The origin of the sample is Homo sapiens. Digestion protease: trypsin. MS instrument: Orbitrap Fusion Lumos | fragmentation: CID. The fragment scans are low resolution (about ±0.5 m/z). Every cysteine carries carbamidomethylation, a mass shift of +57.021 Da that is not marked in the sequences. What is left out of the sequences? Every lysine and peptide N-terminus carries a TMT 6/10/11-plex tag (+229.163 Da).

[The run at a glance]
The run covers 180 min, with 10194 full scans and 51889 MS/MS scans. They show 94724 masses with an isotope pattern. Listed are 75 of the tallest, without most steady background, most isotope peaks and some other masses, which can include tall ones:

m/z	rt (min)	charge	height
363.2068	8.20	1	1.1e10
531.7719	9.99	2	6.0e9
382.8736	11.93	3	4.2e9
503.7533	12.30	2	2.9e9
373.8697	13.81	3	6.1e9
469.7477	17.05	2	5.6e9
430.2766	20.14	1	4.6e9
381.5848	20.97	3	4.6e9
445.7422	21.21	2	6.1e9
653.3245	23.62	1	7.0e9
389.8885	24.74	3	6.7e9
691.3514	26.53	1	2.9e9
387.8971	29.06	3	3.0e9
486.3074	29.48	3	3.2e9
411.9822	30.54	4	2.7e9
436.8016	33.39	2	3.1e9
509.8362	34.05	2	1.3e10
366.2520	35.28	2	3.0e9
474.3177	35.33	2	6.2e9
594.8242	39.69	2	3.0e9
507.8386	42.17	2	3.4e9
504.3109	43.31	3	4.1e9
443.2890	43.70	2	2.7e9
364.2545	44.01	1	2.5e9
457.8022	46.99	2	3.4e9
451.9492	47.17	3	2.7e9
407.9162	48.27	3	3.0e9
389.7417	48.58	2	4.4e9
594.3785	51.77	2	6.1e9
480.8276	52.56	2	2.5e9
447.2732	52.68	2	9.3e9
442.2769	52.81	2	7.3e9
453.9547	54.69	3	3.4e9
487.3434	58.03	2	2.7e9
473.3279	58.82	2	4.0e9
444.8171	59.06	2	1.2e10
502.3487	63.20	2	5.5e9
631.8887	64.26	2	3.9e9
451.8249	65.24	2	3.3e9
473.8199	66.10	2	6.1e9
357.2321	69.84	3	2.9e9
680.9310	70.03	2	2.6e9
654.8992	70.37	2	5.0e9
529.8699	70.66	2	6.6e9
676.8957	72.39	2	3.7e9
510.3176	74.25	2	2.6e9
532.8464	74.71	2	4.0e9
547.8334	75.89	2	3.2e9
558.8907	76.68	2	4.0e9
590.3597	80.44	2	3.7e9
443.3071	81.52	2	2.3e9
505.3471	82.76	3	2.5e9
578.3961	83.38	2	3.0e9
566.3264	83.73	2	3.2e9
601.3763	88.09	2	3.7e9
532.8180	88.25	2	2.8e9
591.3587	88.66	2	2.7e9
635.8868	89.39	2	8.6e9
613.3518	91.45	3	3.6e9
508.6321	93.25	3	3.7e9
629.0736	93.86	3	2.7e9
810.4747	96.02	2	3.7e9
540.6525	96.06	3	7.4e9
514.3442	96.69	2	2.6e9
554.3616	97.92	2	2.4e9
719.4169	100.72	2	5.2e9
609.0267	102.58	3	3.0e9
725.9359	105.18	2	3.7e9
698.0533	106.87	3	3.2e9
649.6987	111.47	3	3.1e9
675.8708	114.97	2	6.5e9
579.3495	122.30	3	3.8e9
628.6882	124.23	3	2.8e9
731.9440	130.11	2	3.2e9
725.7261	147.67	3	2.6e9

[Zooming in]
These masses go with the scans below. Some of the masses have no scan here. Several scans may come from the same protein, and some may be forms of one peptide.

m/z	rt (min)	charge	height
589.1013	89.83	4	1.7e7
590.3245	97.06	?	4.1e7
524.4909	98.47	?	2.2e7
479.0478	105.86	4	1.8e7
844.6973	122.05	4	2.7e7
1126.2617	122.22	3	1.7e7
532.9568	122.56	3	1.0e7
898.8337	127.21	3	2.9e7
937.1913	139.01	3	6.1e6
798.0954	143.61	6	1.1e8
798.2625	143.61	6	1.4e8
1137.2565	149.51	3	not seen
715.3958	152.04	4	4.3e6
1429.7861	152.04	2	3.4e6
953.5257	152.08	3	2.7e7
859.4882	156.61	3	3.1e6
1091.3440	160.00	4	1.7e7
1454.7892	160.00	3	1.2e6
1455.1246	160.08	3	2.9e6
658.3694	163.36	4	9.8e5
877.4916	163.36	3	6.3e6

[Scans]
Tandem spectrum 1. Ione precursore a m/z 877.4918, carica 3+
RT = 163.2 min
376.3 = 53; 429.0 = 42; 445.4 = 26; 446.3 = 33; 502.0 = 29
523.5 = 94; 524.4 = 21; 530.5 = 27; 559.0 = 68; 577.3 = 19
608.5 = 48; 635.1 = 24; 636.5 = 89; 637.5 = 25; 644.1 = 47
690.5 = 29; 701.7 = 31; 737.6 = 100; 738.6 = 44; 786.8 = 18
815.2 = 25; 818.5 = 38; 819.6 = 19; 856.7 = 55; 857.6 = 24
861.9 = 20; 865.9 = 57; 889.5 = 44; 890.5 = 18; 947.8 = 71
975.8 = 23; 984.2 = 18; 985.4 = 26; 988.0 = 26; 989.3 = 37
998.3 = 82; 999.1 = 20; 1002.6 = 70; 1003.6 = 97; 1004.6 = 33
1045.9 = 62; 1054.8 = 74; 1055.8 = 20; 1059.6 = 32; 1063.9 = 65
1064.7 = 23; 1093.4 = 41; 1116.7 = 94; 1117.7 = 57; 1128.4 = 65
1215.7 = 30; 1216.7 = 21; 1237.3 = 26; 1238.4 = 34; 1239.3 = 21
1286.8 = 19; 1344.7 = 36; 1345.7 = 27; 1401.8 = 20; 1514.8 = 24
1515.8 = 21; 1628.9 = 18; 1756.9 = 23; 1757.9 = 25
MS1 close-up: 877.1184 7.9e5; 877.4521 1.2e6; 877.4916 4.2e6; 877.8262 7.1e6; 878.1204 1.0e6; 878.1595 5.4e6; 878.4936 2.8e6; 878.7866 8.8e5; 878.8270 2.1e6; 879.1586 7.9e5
Peptide call: TDMIQALGGVEGILEHTLFK (prob. 99%)
Marked peaks:
376.3  y1
445.4  b6++
446.3  b2
502.0  b7++
523.5  y2
524.4  y2 iso1
530.5  b8++
559.0  y7++ or b9++
577.3  b3
608.5  b10++
636.5  y3
637.5  y3 iso1
644.1  y9++
690.5  b4
701.7  b12++
737.6  y4
738.6  y4 iso1
786.8  y12++
815.2  y13++
818.5  b5
819.6  b5 iso1
889.5  b6
890.5  b6 iso1
947.8  b16++
998.3  b17++
1002.6  b7
1003.6  y6
1004.6  y6 iso1
1045.9  b18-H2O++
1054.8  b18++
1059.6  b8
1093.4  y18++
1116.7  b9 or y7
1128.4  b19++
1215.7  b10
1216.7  b10 iso1
1286.8  y9
1344.7  b11
1345.7  b11 iso1
1401.8  b12
1514.8  b13 or y11
1628.9  y13
1756.9  b15
1757.9  b15 iso1

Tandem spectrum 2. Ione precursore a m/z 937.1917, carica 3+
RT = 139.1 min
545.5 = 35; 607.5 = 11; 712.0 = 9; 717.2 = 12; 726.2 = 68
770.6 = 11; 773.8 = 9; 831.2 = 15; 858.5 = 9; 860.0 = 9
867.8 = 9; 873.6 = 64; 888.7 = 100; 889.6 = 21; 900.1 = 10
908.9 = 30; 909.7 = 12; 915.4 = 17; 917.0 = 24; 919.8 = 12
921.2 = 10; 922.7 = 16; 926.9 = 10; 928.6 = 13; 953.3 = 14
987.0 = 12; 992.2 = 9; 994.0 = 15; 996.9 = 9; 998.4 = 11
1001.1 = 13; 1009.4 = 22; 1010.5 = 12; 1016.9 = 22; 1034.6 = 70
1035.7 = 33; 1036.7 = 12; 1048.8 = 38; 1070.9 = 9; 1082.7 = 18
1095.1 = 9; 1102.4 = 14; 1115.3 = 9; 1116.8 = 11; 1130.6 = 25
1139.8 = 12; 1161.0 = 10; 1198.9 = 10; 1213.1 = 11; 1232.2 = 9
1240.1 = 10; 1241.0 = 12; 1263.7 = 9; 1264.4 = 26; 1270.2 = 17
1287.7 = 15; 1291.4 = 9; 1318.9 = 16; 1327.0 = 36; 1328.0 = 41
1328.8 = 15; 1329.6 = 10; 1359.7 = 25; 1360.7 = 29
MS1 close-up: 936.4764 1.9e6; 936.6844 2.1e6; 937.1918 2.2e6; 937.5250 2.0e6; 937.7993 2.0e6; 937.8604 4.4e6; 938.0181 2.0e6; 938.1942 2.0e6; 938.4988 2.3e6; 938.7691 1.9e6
Peptide call: TFEGNLTTKPIN(+0.98)GAIFIFNPR (prob. 95%)
Marked peaks:
607.5  b3
726.2  b9++
831.2  b11++
888.7  b12++
917.0  b13++
1009.4  b15++
1016.9  y16++
1034.6  y9
1035.7  y9 iso1
1082.7  b16++
1102.4  y18++
1240.1  y20++
1359.7  y12

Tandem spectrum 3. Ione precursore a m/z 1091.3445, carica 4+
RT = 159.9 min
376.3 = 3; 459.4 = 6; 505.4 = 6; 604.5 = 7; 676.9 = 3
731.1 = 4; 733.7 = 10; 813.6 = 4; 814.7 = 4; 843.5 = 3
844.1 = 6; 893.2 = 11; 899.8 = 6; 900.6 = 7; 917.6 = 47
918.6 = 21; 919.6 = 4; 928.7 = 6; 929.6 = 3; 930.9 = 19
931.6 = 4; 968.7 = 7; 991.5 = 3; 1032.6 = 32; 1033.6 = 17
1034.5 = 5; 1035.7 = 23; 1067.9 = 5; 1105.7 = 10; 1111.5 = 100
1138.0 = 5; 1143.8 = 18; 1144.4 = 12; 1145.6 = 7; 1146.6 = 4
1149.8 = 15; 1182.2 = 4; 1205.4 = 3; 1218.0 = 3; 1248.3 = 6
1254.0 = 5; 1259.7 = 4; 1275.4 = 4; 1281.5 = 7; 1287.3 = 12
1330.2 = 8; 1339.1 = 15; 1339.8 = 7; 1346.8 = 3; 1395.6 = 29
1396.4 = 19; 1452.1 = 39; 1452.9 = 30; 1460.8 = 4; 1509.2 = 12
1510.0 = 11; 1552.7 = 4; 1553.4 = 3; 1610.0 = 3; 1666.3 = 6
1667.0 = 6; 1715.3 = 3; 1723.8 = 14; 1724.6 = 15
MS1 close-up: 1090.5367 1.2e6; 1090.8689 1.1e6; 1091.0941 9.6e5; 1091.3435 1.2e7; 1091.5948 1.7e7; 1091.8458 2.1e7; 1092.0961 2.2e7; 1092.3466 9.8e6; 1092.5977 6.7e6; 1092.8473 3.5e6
Peptide call: SLGNVIDPLDVIYGISLQGLHNQLLNSNLDPSEVEK (prob. 99%)
Marked peaks:
376.3  y1
505.4  y2
604.5  y3
731.1  y11++
733.7  y4 or b12++
813.6  b6
917.6  y6
918.6  y6 iso1
928.7  b7
929.6  b7 iso1
1032.6  y7
1033.6  y7 iso1
1218.0  b21++
1259.7  y9
1339.1  b23++
1346.8  y10
1395.6  b24++
1452.1  b25++
1460.8  y11
1509.2  b26++
1552.7  b27++
1666.3  b29++
1723.8  b30++

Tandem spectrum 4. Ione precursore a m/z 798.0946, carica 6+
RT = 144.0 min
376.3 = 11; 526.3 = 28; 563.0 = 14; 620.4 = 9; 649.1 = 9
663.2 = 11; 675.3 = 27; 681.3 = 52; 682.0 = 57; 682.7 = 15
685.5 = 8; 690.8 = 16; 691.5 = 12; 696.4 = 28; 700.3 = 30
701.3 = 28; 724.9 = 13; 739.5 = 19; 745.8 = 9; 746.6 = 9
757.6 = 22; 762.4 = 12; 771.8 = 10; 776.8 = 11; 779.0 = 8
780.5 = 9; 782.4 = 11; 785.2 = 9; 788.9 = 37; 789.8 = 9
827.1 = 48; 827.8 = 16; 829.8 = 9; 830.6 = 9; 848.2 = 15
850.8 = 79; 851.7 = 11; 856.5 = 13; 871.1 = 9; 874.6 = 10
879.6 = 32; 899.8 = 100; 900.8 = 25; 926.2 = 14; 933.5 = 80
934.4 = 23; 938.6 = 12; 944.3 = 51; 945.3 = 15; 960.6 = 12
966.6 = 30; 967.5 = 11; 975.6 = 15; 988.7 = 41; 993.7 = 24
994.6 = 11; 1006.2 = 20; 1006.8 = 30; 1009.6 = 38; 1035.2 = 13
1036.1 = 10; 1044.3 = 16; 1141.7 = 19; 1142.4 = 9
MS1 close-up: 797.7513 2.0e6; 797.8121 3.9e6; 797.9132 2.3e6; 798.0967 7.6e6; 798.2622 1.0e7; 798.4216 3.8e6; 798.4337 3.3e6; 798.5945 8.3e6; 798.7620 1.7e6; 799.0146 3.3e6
Peptide call: FENAAAGNKPEAVEVTFADFDGVLYHISNPNGDKTK via the M+1 peak (prob. 75%) / FENAAAGNKPEAVEVTFADFDGVLYHISNPN(+0.98)GDKTK (prob. 20%)
Deamidation and a 13C precursor both add about 1 Da.
Marked peaks under the best match:
376.3  y1
620.4  b3
681.3  b9++
691.5  b4
762.4  b5
827.1  y18+++
850.8  y19+++
879.6  b13++
899.8  y20+++
933.5  y21+++
944.3  b14++
966.6  y22+++
993.7  b15++
1006.8  y5
1009.6  y23+++
1044.3  b16++

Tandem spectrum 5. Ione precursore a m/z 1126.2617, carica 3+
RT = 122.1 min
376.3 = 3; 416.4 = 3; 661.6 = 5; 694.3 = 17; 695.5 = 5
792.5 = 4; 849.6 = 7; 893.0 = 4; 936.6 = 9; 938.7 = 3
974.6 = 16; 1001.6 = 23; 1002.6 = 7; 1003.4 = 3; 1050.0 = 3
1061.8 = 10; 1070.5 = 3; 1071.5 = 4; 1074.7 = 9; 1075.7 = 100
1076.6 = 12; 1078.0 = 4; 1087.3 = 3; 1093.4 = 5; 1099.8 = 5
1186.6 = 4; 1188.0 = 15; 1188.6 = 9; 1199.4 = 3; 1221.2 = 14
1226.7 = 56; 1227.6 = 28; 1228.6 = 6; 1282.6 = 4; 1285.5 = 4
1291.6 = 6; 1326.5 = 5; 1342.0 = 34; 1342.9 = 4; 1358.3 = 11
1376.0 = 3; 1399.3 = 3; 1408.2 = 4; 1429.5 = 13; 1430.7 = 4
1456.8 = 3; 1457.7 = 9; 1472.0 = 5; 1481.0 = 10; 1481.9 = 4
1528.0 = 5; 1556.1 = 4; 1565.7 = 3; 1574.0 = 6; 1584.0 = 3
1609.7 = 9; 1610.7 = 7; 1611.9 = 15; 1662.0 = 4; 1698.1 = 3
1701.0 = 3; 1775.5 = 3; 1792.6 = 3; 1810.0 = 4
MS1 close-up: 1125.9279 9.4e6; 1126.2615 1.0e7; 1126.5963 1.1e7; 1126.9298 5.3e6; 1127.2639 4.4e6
Peptide call: WYDLEYSNEYSLKPQ(+0.98)PQDVVSK (prob. 35%) / WYDLEYSNEYSLKPQPQDVVSK via the M+1 peak (prob. 30%) / WYDLEYSNEYSLKPQPQ(+0.98)DVVSK (prob. 20%)
Deamidation and a 13C precursor both add about 1 Da.
Marked peaks under the best match:
376.3  y1
416.4  b1
661.6  y4
694.3  b3
695.5  b3 iso1
849.6  y11++
893.0  y12++
936.6  b5
974.6  y13++
1001.6  y7
1002.6  y7 iso1
1075.7  b13++
1186.6  b7
1188.6  b15++
1221.2  y17++
1282.6  b8-H2O
1285.5  y18++
1342.0  y19++
1408.2  b19++
1429.5  b9
1430.7  b9 iso1
1457.7  b20++
1481.0  y21++
1698.1  y11

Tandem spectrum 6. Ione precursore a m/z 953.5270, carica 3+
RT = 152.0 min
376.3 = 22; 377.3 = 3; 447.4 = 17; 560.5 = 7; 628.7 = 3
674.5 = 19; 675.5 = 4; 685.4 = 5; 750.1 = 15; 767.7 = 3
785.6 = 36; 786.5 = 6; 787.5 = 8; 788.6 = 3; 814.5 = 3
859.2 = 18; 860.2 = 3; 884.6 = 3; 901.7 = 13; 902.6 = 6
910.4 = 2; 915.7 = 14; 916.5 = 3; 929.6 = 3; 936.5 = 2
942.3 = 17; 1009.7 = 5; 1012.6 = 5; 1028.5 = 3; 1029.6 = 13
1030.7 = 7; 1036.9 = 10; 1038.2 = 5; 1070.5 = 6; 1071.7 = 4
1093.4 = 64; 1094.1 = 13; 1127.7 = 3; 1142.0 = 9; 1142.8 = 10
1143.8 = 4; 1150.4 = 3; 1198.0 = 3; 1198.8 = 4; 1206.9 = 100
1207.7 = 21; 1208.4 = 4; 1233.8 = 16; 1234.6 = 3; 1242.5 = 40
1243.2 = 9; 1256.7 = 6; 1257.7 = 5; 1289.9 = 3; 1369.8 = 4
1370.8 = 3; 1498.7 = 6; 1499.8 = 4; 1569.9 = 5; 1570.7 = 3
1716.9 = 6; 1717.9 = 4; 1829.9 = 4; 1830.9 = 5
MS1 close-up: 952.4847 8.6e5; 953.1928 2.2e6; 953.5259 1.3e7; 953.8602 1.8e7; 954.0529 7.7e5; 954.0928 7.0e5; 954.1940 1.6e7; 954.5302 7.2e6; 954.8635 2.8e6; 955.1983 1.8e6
Peptide call: GAIDDLQQGELEAFIQNLNLAK (prob. 99%)
Marked peaks:
376.3  y1
377.3  y1 iso1
447.4  y2
560.5  y3
674.5  y4
675.5  y4 iso1
685.4  b11++
750.1  b12++
785.6  b13++
787.5  y5
788.6  y5 iso1
814.5  b6
859.2  b14++
884.6  y6-NH3
901.7  y6
902.6  y6 iso1
915.7  b15++
1012.6  y7-NH3
1029.6  y7
1030.7  y7 iso1
1036.9  b17++
1070.5  b8
1071.7  b8 iso1
1093.4  b18++
1127.7  b9
1142.8  y8
1143.8  y8 iso1
1150.4  b19++
1206.9  b20++
1242.5  b21++
1256.7  b10
1257.7  b10 iso1
1289.9  y9
1369.8  b11
1370.8  b11 iso1
1498.7  b12
1499.8  b12 iso1
1569.9  b13
1570.7  b13 iso1
1716.9  b14
1717.9  b14 iso1
1829.9  b15
1830.9  b15 iso1

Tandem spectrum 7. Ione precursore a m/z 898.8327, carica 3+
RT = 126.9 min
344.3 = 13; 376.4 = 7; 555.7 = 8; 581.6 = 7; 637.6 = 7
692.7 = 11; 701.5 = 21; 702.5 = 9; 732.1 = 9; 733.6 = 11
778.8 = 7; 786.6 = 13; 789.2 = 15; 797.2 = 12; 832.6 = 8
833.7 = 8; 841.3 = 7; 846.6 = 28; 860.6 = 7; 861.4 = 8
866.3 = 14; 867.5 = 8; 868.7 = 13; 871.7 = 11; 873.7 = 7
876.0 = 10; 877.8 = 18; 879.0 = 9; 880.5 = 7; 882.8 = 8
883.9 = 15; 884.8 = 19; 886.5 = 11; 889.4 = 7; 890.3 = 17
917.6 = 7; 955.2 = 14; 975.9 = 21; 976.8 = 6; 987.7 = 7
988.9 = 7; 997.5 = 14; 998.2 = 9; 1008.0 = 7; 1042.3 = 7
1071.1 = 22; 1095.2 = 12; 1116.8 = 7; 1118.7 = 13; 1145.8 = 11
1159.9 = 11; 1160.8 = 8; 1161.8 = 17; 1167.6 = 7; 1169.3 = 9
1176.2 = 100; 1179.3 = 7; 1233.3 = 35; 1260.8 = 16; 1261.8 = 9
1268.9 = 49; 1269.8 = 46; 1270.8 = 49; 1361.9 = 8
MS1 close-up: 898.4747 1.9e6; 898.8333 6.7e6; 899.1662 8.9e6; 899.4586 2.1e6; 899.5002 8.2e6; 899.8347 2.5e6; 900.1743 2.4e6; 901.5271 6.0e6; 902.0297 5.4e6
Peptide call: NPLFCGAENTSLWELKK (prob. 99%)
Marked peaks:
344.3  b1
376.4  y1
581.6  y5++
701.5  b4
702.5  b4 iso1
732.1  y8++
733.6  y2
789.2  y9++
846.6  y3
860.6  b13++
889.4  y11++
917.6  y12++
975.9  y4
976.8  y4 iso1
997.5  y13++
1071.1  y14++
1118.7  b8 or y15-H2O++
1161.8  y5
1176.2  y16++
1361.9  y7

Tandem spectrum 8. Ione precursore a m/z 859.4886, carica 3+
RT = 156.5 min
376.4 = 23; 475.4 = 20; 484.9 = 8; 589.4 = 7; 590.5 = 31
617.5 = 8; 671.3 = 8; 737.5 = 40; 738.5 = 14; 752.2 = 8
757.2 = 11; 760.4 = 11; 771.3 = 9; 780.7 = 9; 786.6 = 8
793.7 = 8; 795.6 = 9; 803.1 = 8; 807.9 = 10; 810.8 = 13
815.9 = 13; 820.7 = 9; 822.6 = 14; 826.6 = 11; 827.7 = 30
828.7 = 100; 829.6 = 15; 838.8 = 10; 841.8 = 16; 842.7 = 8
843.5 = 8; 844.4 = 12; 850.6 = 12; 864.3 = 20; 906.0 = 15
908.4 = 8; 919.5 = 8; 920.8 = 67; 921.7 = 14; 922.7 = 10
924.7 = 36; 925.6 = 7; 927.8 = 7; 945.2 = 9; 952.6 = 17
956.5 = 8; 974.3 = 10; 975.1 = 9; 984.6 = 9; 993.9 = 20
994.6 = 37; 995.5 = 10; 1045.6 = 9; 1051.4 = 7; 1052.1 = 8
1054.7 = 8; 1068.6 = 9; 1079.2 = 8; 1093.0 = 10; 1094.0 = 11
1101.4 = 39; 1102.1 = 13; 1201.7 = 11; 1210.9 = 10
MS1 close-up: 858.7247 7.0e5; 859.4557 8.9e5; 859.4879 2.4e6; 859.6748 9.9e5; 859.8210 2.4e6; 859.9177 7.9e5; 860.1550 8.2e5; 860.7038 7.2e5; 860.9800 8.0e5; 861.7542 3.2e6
Peptide call: GPPTNVEPFFINLALFDVK (prob. 90%)
Marked peaks:
376.4  y1
475.4  y2
590.5  y3
737.5  y4
738.5  y4 iso1
795.6  b6
828.7  b13++
850.6  y5
864.3  b14++
920.8  b15++
924.7  b7
925.6  b7 iso1
1101.4  b18++

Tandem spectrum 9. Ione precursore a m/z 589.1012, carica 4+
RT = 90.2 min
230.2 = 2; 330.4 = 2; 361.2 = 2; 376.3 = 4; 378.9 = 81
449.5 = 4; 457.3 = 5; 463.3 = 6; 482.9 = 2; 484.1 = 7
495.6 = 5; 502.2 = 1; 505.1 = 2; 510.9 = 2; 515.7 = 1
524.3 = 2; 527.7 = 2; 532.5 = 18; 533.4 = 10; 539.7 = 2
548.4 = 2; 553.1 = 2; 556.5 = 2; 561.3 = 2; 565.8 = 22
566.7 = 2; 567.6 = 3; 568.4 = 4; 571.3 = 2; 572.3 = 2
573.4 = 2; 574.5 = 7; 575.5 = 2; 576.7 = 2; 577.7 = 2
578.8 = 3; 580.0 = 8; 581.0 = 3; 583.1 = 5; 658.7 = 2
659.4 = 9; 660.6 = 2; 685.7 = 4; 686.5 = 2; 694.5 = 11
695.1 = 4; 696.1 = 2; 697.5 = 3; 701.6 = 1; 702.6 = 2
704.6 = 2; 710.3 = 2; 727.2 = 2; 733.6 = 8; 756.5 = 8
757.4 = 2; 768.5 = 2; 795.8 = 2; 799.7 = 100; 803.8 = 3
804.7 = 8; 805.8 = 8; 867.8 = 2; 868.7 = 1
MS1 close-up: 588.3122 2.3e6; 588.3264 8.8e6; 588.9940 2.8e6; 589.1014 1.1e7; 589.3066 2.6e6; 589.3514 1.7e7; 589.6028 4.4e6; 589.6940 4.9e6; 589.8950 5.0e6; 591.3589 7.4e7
Peptide call: SSTKPAAGGTAPLPPWK (prob. 99%)
Marked peaks:
330.4  y3++
378.9  y4++
580.0  b8++
659.4  y3
660.6  y3 iso1
694.5  b11++
756.5  y4
757.4  y4 iso1
799.7  b13++

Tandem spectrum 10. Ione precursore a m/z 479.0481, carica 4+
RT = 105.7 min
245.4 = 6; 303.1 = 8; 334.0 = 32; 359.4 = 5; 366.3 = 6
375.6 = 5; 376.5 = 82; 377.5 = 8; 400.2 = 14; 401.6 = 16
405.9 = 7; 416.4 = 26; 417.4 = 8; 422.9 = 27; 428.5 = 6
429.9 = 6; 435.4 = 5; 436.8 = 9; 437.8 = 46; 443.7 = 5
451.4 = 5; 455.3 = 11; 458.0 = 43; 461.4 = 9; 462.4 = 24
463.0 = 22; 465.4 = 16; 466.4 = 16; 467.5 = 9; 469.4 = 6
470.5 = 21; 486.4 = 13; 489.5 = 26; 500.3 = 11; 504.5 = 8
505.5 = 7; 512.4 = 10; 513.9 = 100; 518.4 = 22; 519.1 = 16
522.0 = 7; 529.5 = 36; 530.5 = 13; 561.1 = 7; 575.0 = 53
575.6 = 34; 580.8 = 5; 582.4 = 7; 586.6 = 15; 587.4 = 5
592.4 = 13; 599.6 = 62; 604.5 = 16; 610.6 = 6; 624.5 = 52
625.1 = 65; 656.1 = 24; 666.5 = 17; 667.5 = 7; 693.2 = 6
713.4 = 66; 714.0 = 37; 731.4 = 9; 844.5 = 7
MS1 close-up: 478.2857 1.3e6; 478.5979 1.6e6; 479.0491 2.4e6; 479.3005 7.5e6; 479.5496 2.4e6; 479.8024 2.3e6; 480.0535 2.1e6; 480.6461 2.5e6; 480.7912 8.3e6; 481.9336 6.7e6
Peptide call: VKDAYLVHLIQR (prob. 99%)
Marked peaks:
334.0  y5++
401.6  b3++
416.4  y3
417.4  y3 iso1
436.8  b4++
500.3  b9+++
518.4  b5++
529.5  y4
530.5  y4 iso1
575.0  b6++
624.5  b7++
666.5  y5
667.5  y5 iso1
693.2  b8++

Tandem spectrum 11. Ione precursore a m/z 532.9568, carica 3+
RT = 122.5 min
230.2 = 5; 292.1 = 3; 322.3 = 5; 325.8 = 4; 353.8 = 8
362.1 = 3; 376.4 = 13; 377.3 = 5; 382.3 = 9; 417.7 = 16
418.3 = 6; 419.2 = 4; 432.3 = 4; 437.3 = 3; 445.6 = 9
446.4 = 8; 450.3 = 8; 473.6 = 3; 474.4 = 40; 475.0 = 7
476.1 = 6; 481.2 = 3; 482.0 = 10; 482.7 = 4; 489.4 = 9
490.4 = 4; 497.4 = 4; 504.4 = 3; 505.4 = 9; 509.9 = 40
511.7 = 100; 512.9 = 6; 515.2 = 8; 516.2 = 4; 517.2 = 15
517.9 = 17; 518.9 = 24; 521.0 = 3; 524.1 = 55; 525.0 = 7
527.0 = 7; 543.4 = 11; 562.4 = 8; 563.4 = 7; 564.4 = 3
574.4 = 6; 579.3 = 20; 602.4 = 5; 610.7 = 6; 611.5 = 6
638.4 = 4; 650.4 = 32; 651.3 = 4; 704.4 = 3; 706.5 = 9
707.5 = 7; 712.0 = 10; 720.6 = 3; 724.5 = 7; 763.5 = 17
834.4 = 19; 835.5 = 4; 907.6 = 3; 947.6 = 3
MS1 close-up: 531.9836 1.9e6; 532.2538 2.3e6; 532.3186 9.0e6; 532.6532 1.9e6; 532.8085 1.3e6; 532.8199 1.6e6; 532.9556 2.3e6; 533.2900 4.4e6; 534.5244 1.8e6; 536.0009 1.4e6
Peptide call: ELAYQIAEQFR (prob. 99%)
Marked peaks:
322.3  y2
325.8  y5++
382.3  y6++
417.7  b5++
432.3  y3-H2O
450.3  y3
474.4  b6++
509.9  b7++
518.9  y8-H2O++
543.4  b3
574.4  b8++
579.3  y4
638.4  b9++
650.4  y5
651.3  y5 iso1
706.5  b4
712.0  b10++
763.5  y6
834.4  b5
835.5  b5 iso1
947.6  b6

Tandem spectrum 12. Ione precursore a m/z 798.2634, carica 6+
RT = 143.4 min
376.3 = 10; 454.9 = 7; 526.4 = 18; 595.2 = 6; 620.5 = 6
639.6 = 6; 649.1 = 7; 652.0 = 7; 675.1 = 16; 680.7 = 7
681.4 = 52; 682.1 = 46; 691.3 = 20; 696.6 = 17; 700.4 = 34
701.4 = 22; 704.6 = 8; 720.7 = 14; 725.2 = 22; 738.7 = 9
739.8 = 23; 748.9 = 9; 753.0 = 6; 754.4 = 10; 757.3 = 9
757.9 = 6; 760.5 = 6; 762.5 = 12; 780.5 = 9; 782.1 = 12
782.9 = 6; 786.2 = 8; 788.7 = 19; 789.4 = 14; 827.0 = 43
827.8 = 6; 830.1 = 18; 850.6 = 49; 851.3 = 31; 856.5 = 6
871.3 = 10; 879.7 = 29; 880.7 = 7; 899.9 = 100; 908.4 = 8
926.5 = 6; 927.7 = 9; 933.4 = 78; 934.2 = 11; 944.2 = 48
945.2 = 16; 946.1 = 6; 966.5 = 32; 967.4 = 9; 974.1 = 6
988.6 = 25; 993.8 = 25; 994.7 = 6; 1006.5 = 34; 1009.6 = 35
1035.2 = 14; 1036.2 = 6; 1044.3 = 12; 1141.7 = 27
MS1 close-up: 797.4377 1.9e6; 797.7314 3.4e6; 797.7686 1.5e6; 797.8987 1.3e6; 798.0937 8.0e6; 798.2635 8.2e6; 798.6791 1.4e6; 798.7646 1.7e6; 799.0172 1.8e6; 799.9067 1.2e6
Peptide call: FENAAAGNKPEAVEVTFADFDGVLYHISNPNGDKTK via the M+2 peak (prob. 50%) / FENAAAGNKPEAVEVTFADFDGVLYHISNPN(+0.98)GDKTK via the M+1 peak (prob. 35%)
Deamidation and a 13C precursor both add about 1 Da.
Marked peaks under the best match:
376.3  y1
620.5  b3
681.4  b9++
691.3  b4
762.5  b5
827.0  y18+++
830.1  b12++
850.6  y19+++
879.7  b13++
899.9  y20+++
933.4  y21+++
944.2  b14++
966.5  y22+++
988.6  y5-H2O
993.8  b15++
1006.5  y5
1009.6  y23+++
1044.3  b16++

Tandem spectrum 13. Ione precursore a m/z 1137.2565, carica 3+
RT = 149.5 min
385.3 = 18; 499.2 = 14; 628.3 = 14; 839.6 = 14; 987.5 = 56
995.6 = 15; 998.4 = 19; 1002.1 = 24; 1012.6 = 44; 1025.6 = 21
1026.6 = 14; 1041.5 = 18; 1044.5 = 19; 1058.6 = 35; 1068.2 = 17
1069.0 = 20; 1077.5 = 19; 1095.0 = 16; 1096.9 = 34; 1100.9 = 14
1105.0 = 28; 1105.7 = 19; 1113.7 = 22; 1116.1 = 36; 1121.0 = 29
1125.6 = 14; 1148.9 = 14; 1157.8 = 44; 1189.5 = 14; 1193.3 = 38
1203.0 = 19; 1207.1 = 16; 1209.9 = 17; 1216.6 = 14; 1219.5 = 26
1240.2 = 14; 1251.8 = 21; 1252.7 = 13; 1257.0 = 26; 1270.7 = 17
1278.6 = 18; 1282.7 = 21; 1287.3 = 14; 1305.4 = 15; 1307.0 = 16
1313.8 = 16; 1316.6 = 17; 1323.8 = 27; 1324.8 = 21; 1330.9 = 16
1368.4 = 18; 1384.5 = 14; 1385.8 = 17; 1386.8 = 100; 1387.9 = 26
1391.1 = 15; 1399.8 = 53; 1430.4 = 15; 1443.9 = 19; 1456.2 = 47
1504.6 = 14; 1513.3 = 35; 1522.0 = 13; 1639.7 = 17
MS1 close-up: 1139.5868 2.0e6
Peptide call: ITWDELAASGLPSCDAAVNLAGENILNPLR (prob. 90%)
Marked peaks:
385.3  y3
499.2  y4
839.6  y7
987.5  b6
1012.6  y19++
1025.6  y9
1026.6  y9 iso1
1058.6  b7
1069.0  y20++
1148.9  b20-H2O++
1157.8  b20++
1193.3  b21++
1216.6  b9
1323.8  y12
1324.8  y12 iso1
1386.8  b11
1387.9  b11 iso1
1391.1  y27++ or b25-H2O++
1399.8  b25++
1456.2  b26++
1513.3  b27++

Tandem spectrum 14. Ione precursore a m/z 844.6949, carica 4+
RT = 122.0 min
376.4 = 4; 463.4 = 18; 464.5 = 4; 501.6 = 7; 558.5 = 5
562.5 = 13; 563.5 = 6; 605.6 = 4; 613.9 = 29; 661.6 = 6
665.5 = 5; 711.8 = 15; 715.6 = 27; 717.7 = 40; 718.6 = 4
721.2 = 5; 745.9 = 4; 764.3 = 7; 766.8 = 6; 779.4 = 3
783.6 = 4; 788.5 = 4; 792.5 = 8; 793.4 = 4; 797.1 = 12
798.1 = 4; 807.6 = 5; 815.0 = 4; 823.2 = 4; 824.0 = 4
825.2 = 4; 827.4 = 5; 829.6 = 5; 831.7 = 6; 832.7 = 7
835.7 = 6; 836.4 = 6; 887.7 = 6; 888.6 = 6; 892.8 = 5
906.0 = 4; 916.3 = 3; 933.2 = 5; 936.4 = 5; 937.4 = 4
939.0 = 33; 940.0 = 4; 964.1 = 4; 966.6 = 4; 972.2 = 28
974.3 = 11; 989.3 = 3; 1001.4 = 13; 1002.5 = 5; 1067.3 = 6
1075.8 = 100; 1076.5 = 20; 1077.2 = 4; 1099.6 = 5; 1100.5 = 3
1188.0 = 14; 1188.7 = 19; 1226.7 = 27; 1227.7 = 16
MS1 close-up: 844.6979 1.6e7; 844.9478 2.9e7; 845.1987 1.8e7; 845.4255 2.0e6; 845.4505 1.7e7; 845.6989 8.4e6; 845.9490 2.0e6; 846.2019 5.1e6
Peptide call: WYDLEYSNEYSLKPQPQDVVSK (prob. 99%)
Marked peaks:
376.4  y1
463.4  y2
464.5  y2 iso1
562.5  y3
563.5  y3 iso1
613.9  y9++
715.6  b9++
792.5  y10++
797.1  b10++
807.6  b4
936.4  b5
937.4  b5 iso1
974.3  y13++
1001.4  y7
1002.5  y7 iso1
1075.8  b13++
1099.6  b6
1100.5  b6 iso1
1188.0  b15++
1226.7  y9
1227.7  y9 iso1

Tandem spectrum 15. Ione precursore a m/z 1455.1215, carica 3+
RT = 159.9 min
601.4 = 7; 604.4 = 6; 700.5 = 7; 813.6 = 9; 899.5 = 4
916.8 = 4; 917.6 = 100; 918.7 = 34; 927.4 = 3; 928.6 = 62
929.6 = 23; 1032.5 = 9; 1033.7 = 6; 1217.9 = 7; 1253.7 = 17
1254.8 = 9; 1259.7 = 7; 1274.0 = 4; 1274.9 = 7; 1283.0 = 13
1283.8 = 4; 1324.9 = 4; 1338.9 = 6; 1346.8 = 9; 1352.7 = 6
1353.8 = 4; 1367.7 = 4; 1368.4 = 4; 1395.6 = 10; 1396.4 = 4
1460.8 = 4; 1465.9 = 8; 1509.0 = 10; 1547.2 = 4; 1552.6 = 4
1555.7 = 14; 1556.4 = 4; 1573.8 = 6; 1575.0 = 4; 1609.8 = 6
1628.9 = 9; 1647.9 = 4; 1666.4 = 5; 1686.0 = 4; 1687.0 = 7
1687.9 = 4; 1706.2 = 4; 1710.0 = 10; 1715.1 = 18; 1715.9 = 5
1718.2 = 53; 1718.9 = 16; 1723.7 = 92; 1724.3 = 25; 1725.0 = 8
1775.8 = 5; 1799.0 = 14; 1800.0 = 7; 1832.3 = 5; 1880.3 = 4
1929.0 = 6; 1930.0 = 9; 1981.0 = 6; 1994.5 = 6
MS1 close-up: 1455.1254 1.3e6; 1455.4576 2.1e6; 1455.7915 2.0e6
Peptide call: SLGNVIDPLDVIYGISLQ(+0.98)GLHNQLLNSNLDPSEVEK (prob. 50%) / SLGNVIDPLDVIYGISLQGLHN(+0.98)QLLNSNLDPSEVEK (prob. 25%) / SLGNVIDPLDVIYGISLQGLHNQ(+0.98)LLNSNLDPSEVEK (prob. 10%)
Marked peaks under the best match:
601.4  b4
604.4  y3
700.5  b5
813.6  b6
917.6  y6
918.7  y6 iso1
928.6  b7
929.6  b7 iso1
1032.5  y7
1253.7  b10
1254.8  b10 iso1
1259.7  y9
1283.0  y21++
1346.8  y10
1352.7  b11
1353.8  b11 iso1
1368.4  y23++
1395.6  b24++
1460.8  y11
1465.9  b12
1555.7  y26++
1573.8  y12
1575.0  y12 iso1
1628.9  b13
1666.4  b29++
1686.0  b14
1687.0  y13
1687.9  y13 iso1
1715.1  b30-H2O++
1718.2  y29++
1723.7  b30++
1799.0  b15
1800.0  b15 iso1
1929.0  y15
1930.0  b34++ or y33-H2O++
1994.5  b35++

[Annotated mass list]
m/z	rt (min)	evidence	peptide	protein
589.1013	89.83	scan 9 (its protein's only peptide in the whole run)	SSTKPAAGGTAPLPPWK	ZYX (rests on one peptide)
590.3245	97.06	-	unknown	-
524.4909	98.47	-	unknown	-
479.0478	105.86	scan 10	VKDAYLVHLIQR	DDX49
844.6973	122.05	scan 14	WYDLEYSNEYSLKPQPQDVVSK	CEBPZ
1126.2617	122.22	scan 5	WYDLEYSNEYSLKPQ(+0.98)PQDVVSK (uncertain)	CEBPZ
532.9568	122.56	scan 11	ELAYQIAEQFR	DDX49
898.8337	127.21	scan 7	NPLFCGAENTSLWELKK	CEBPZ
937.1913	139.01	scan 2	TFEGNLTTKPIN(+0.98)GAIFIFNPR	PRPF8
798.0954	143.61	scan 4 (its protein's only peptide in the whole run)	FENAAAGNKPEAVEVTFADFDGVLYHISNPNGDKTK via the M+1 peak (uncertain)	ARPC2 (rests on one peptide)
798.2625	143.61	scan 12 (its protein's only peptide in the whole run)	FENAAAGNKPEAVEVTFADFDGVLYHISNPNGDKTK via the M+2 peak (uncertain)	ARPC2 (rests on one peptide)
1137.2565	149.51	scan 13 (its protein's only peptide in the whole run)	ITWDELAASGLPSCDAAVNLAGENILNPLR	SDR39U1 (rests on one peptide)
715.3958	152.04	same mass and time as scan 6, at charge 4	GAIDDLQQGELEAFIQNLNLAK	CEBPZ
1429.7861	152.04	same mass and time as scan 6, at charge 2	GAIDDLQQGELEAFIQNLNLAK	CEBPZ
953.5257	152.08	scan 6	GAIDDLQQGELEAFIQNLNLAK	CEBPZ
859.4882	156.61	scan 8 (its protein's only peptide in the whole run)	GPPTNVEPFFINLALFDVK	DOCK11 (rests on one peptide)
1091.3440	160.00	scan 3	SLGNVIDPLDVIYGISLQGLHNQLLNSNLDPSEVEK	VARS1
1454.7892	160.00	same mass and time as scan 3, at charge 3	SLGNVIDPLDVIYGISLQGLHNQLLNSNLDPSEVEK	VARS1
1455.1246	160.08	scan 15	SLGNVIDPLDVIYGISLQ(+0.98)GLHNQLLNSNLDPSEVEK (uncertain)	VARS1
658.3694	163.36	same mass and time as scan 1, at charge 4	TDMIQALGGVEGILEHTLFK	PRPF8
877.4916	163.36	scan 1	TDMIQALGGVEGILEHTLFK	PRPF8

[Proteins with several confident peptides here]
- Scans 1 and 2: 2 peptides of Pre-mRNA-processing-splicing factor 8 (PRPF8, Q6P2Q9). These scans cover residues 1472-1491 and 1793-1813 of its 2335 residues.
- Scans 5, 6, 7 and 14: 3 peptides of CCAAT/enhancer-binding protein zeta (CEBPZ, Q03701). These scans cover residues 74-95, 183-204 and 702-718 of its 1054 residues.
- Scans 10 and 11: 2 peptides of Probable ATP-dependent RNA helicase DDX49 (DDX49, Q9Y6V7). These scans cover residues 81-91 and 230-241 of its 483 residues.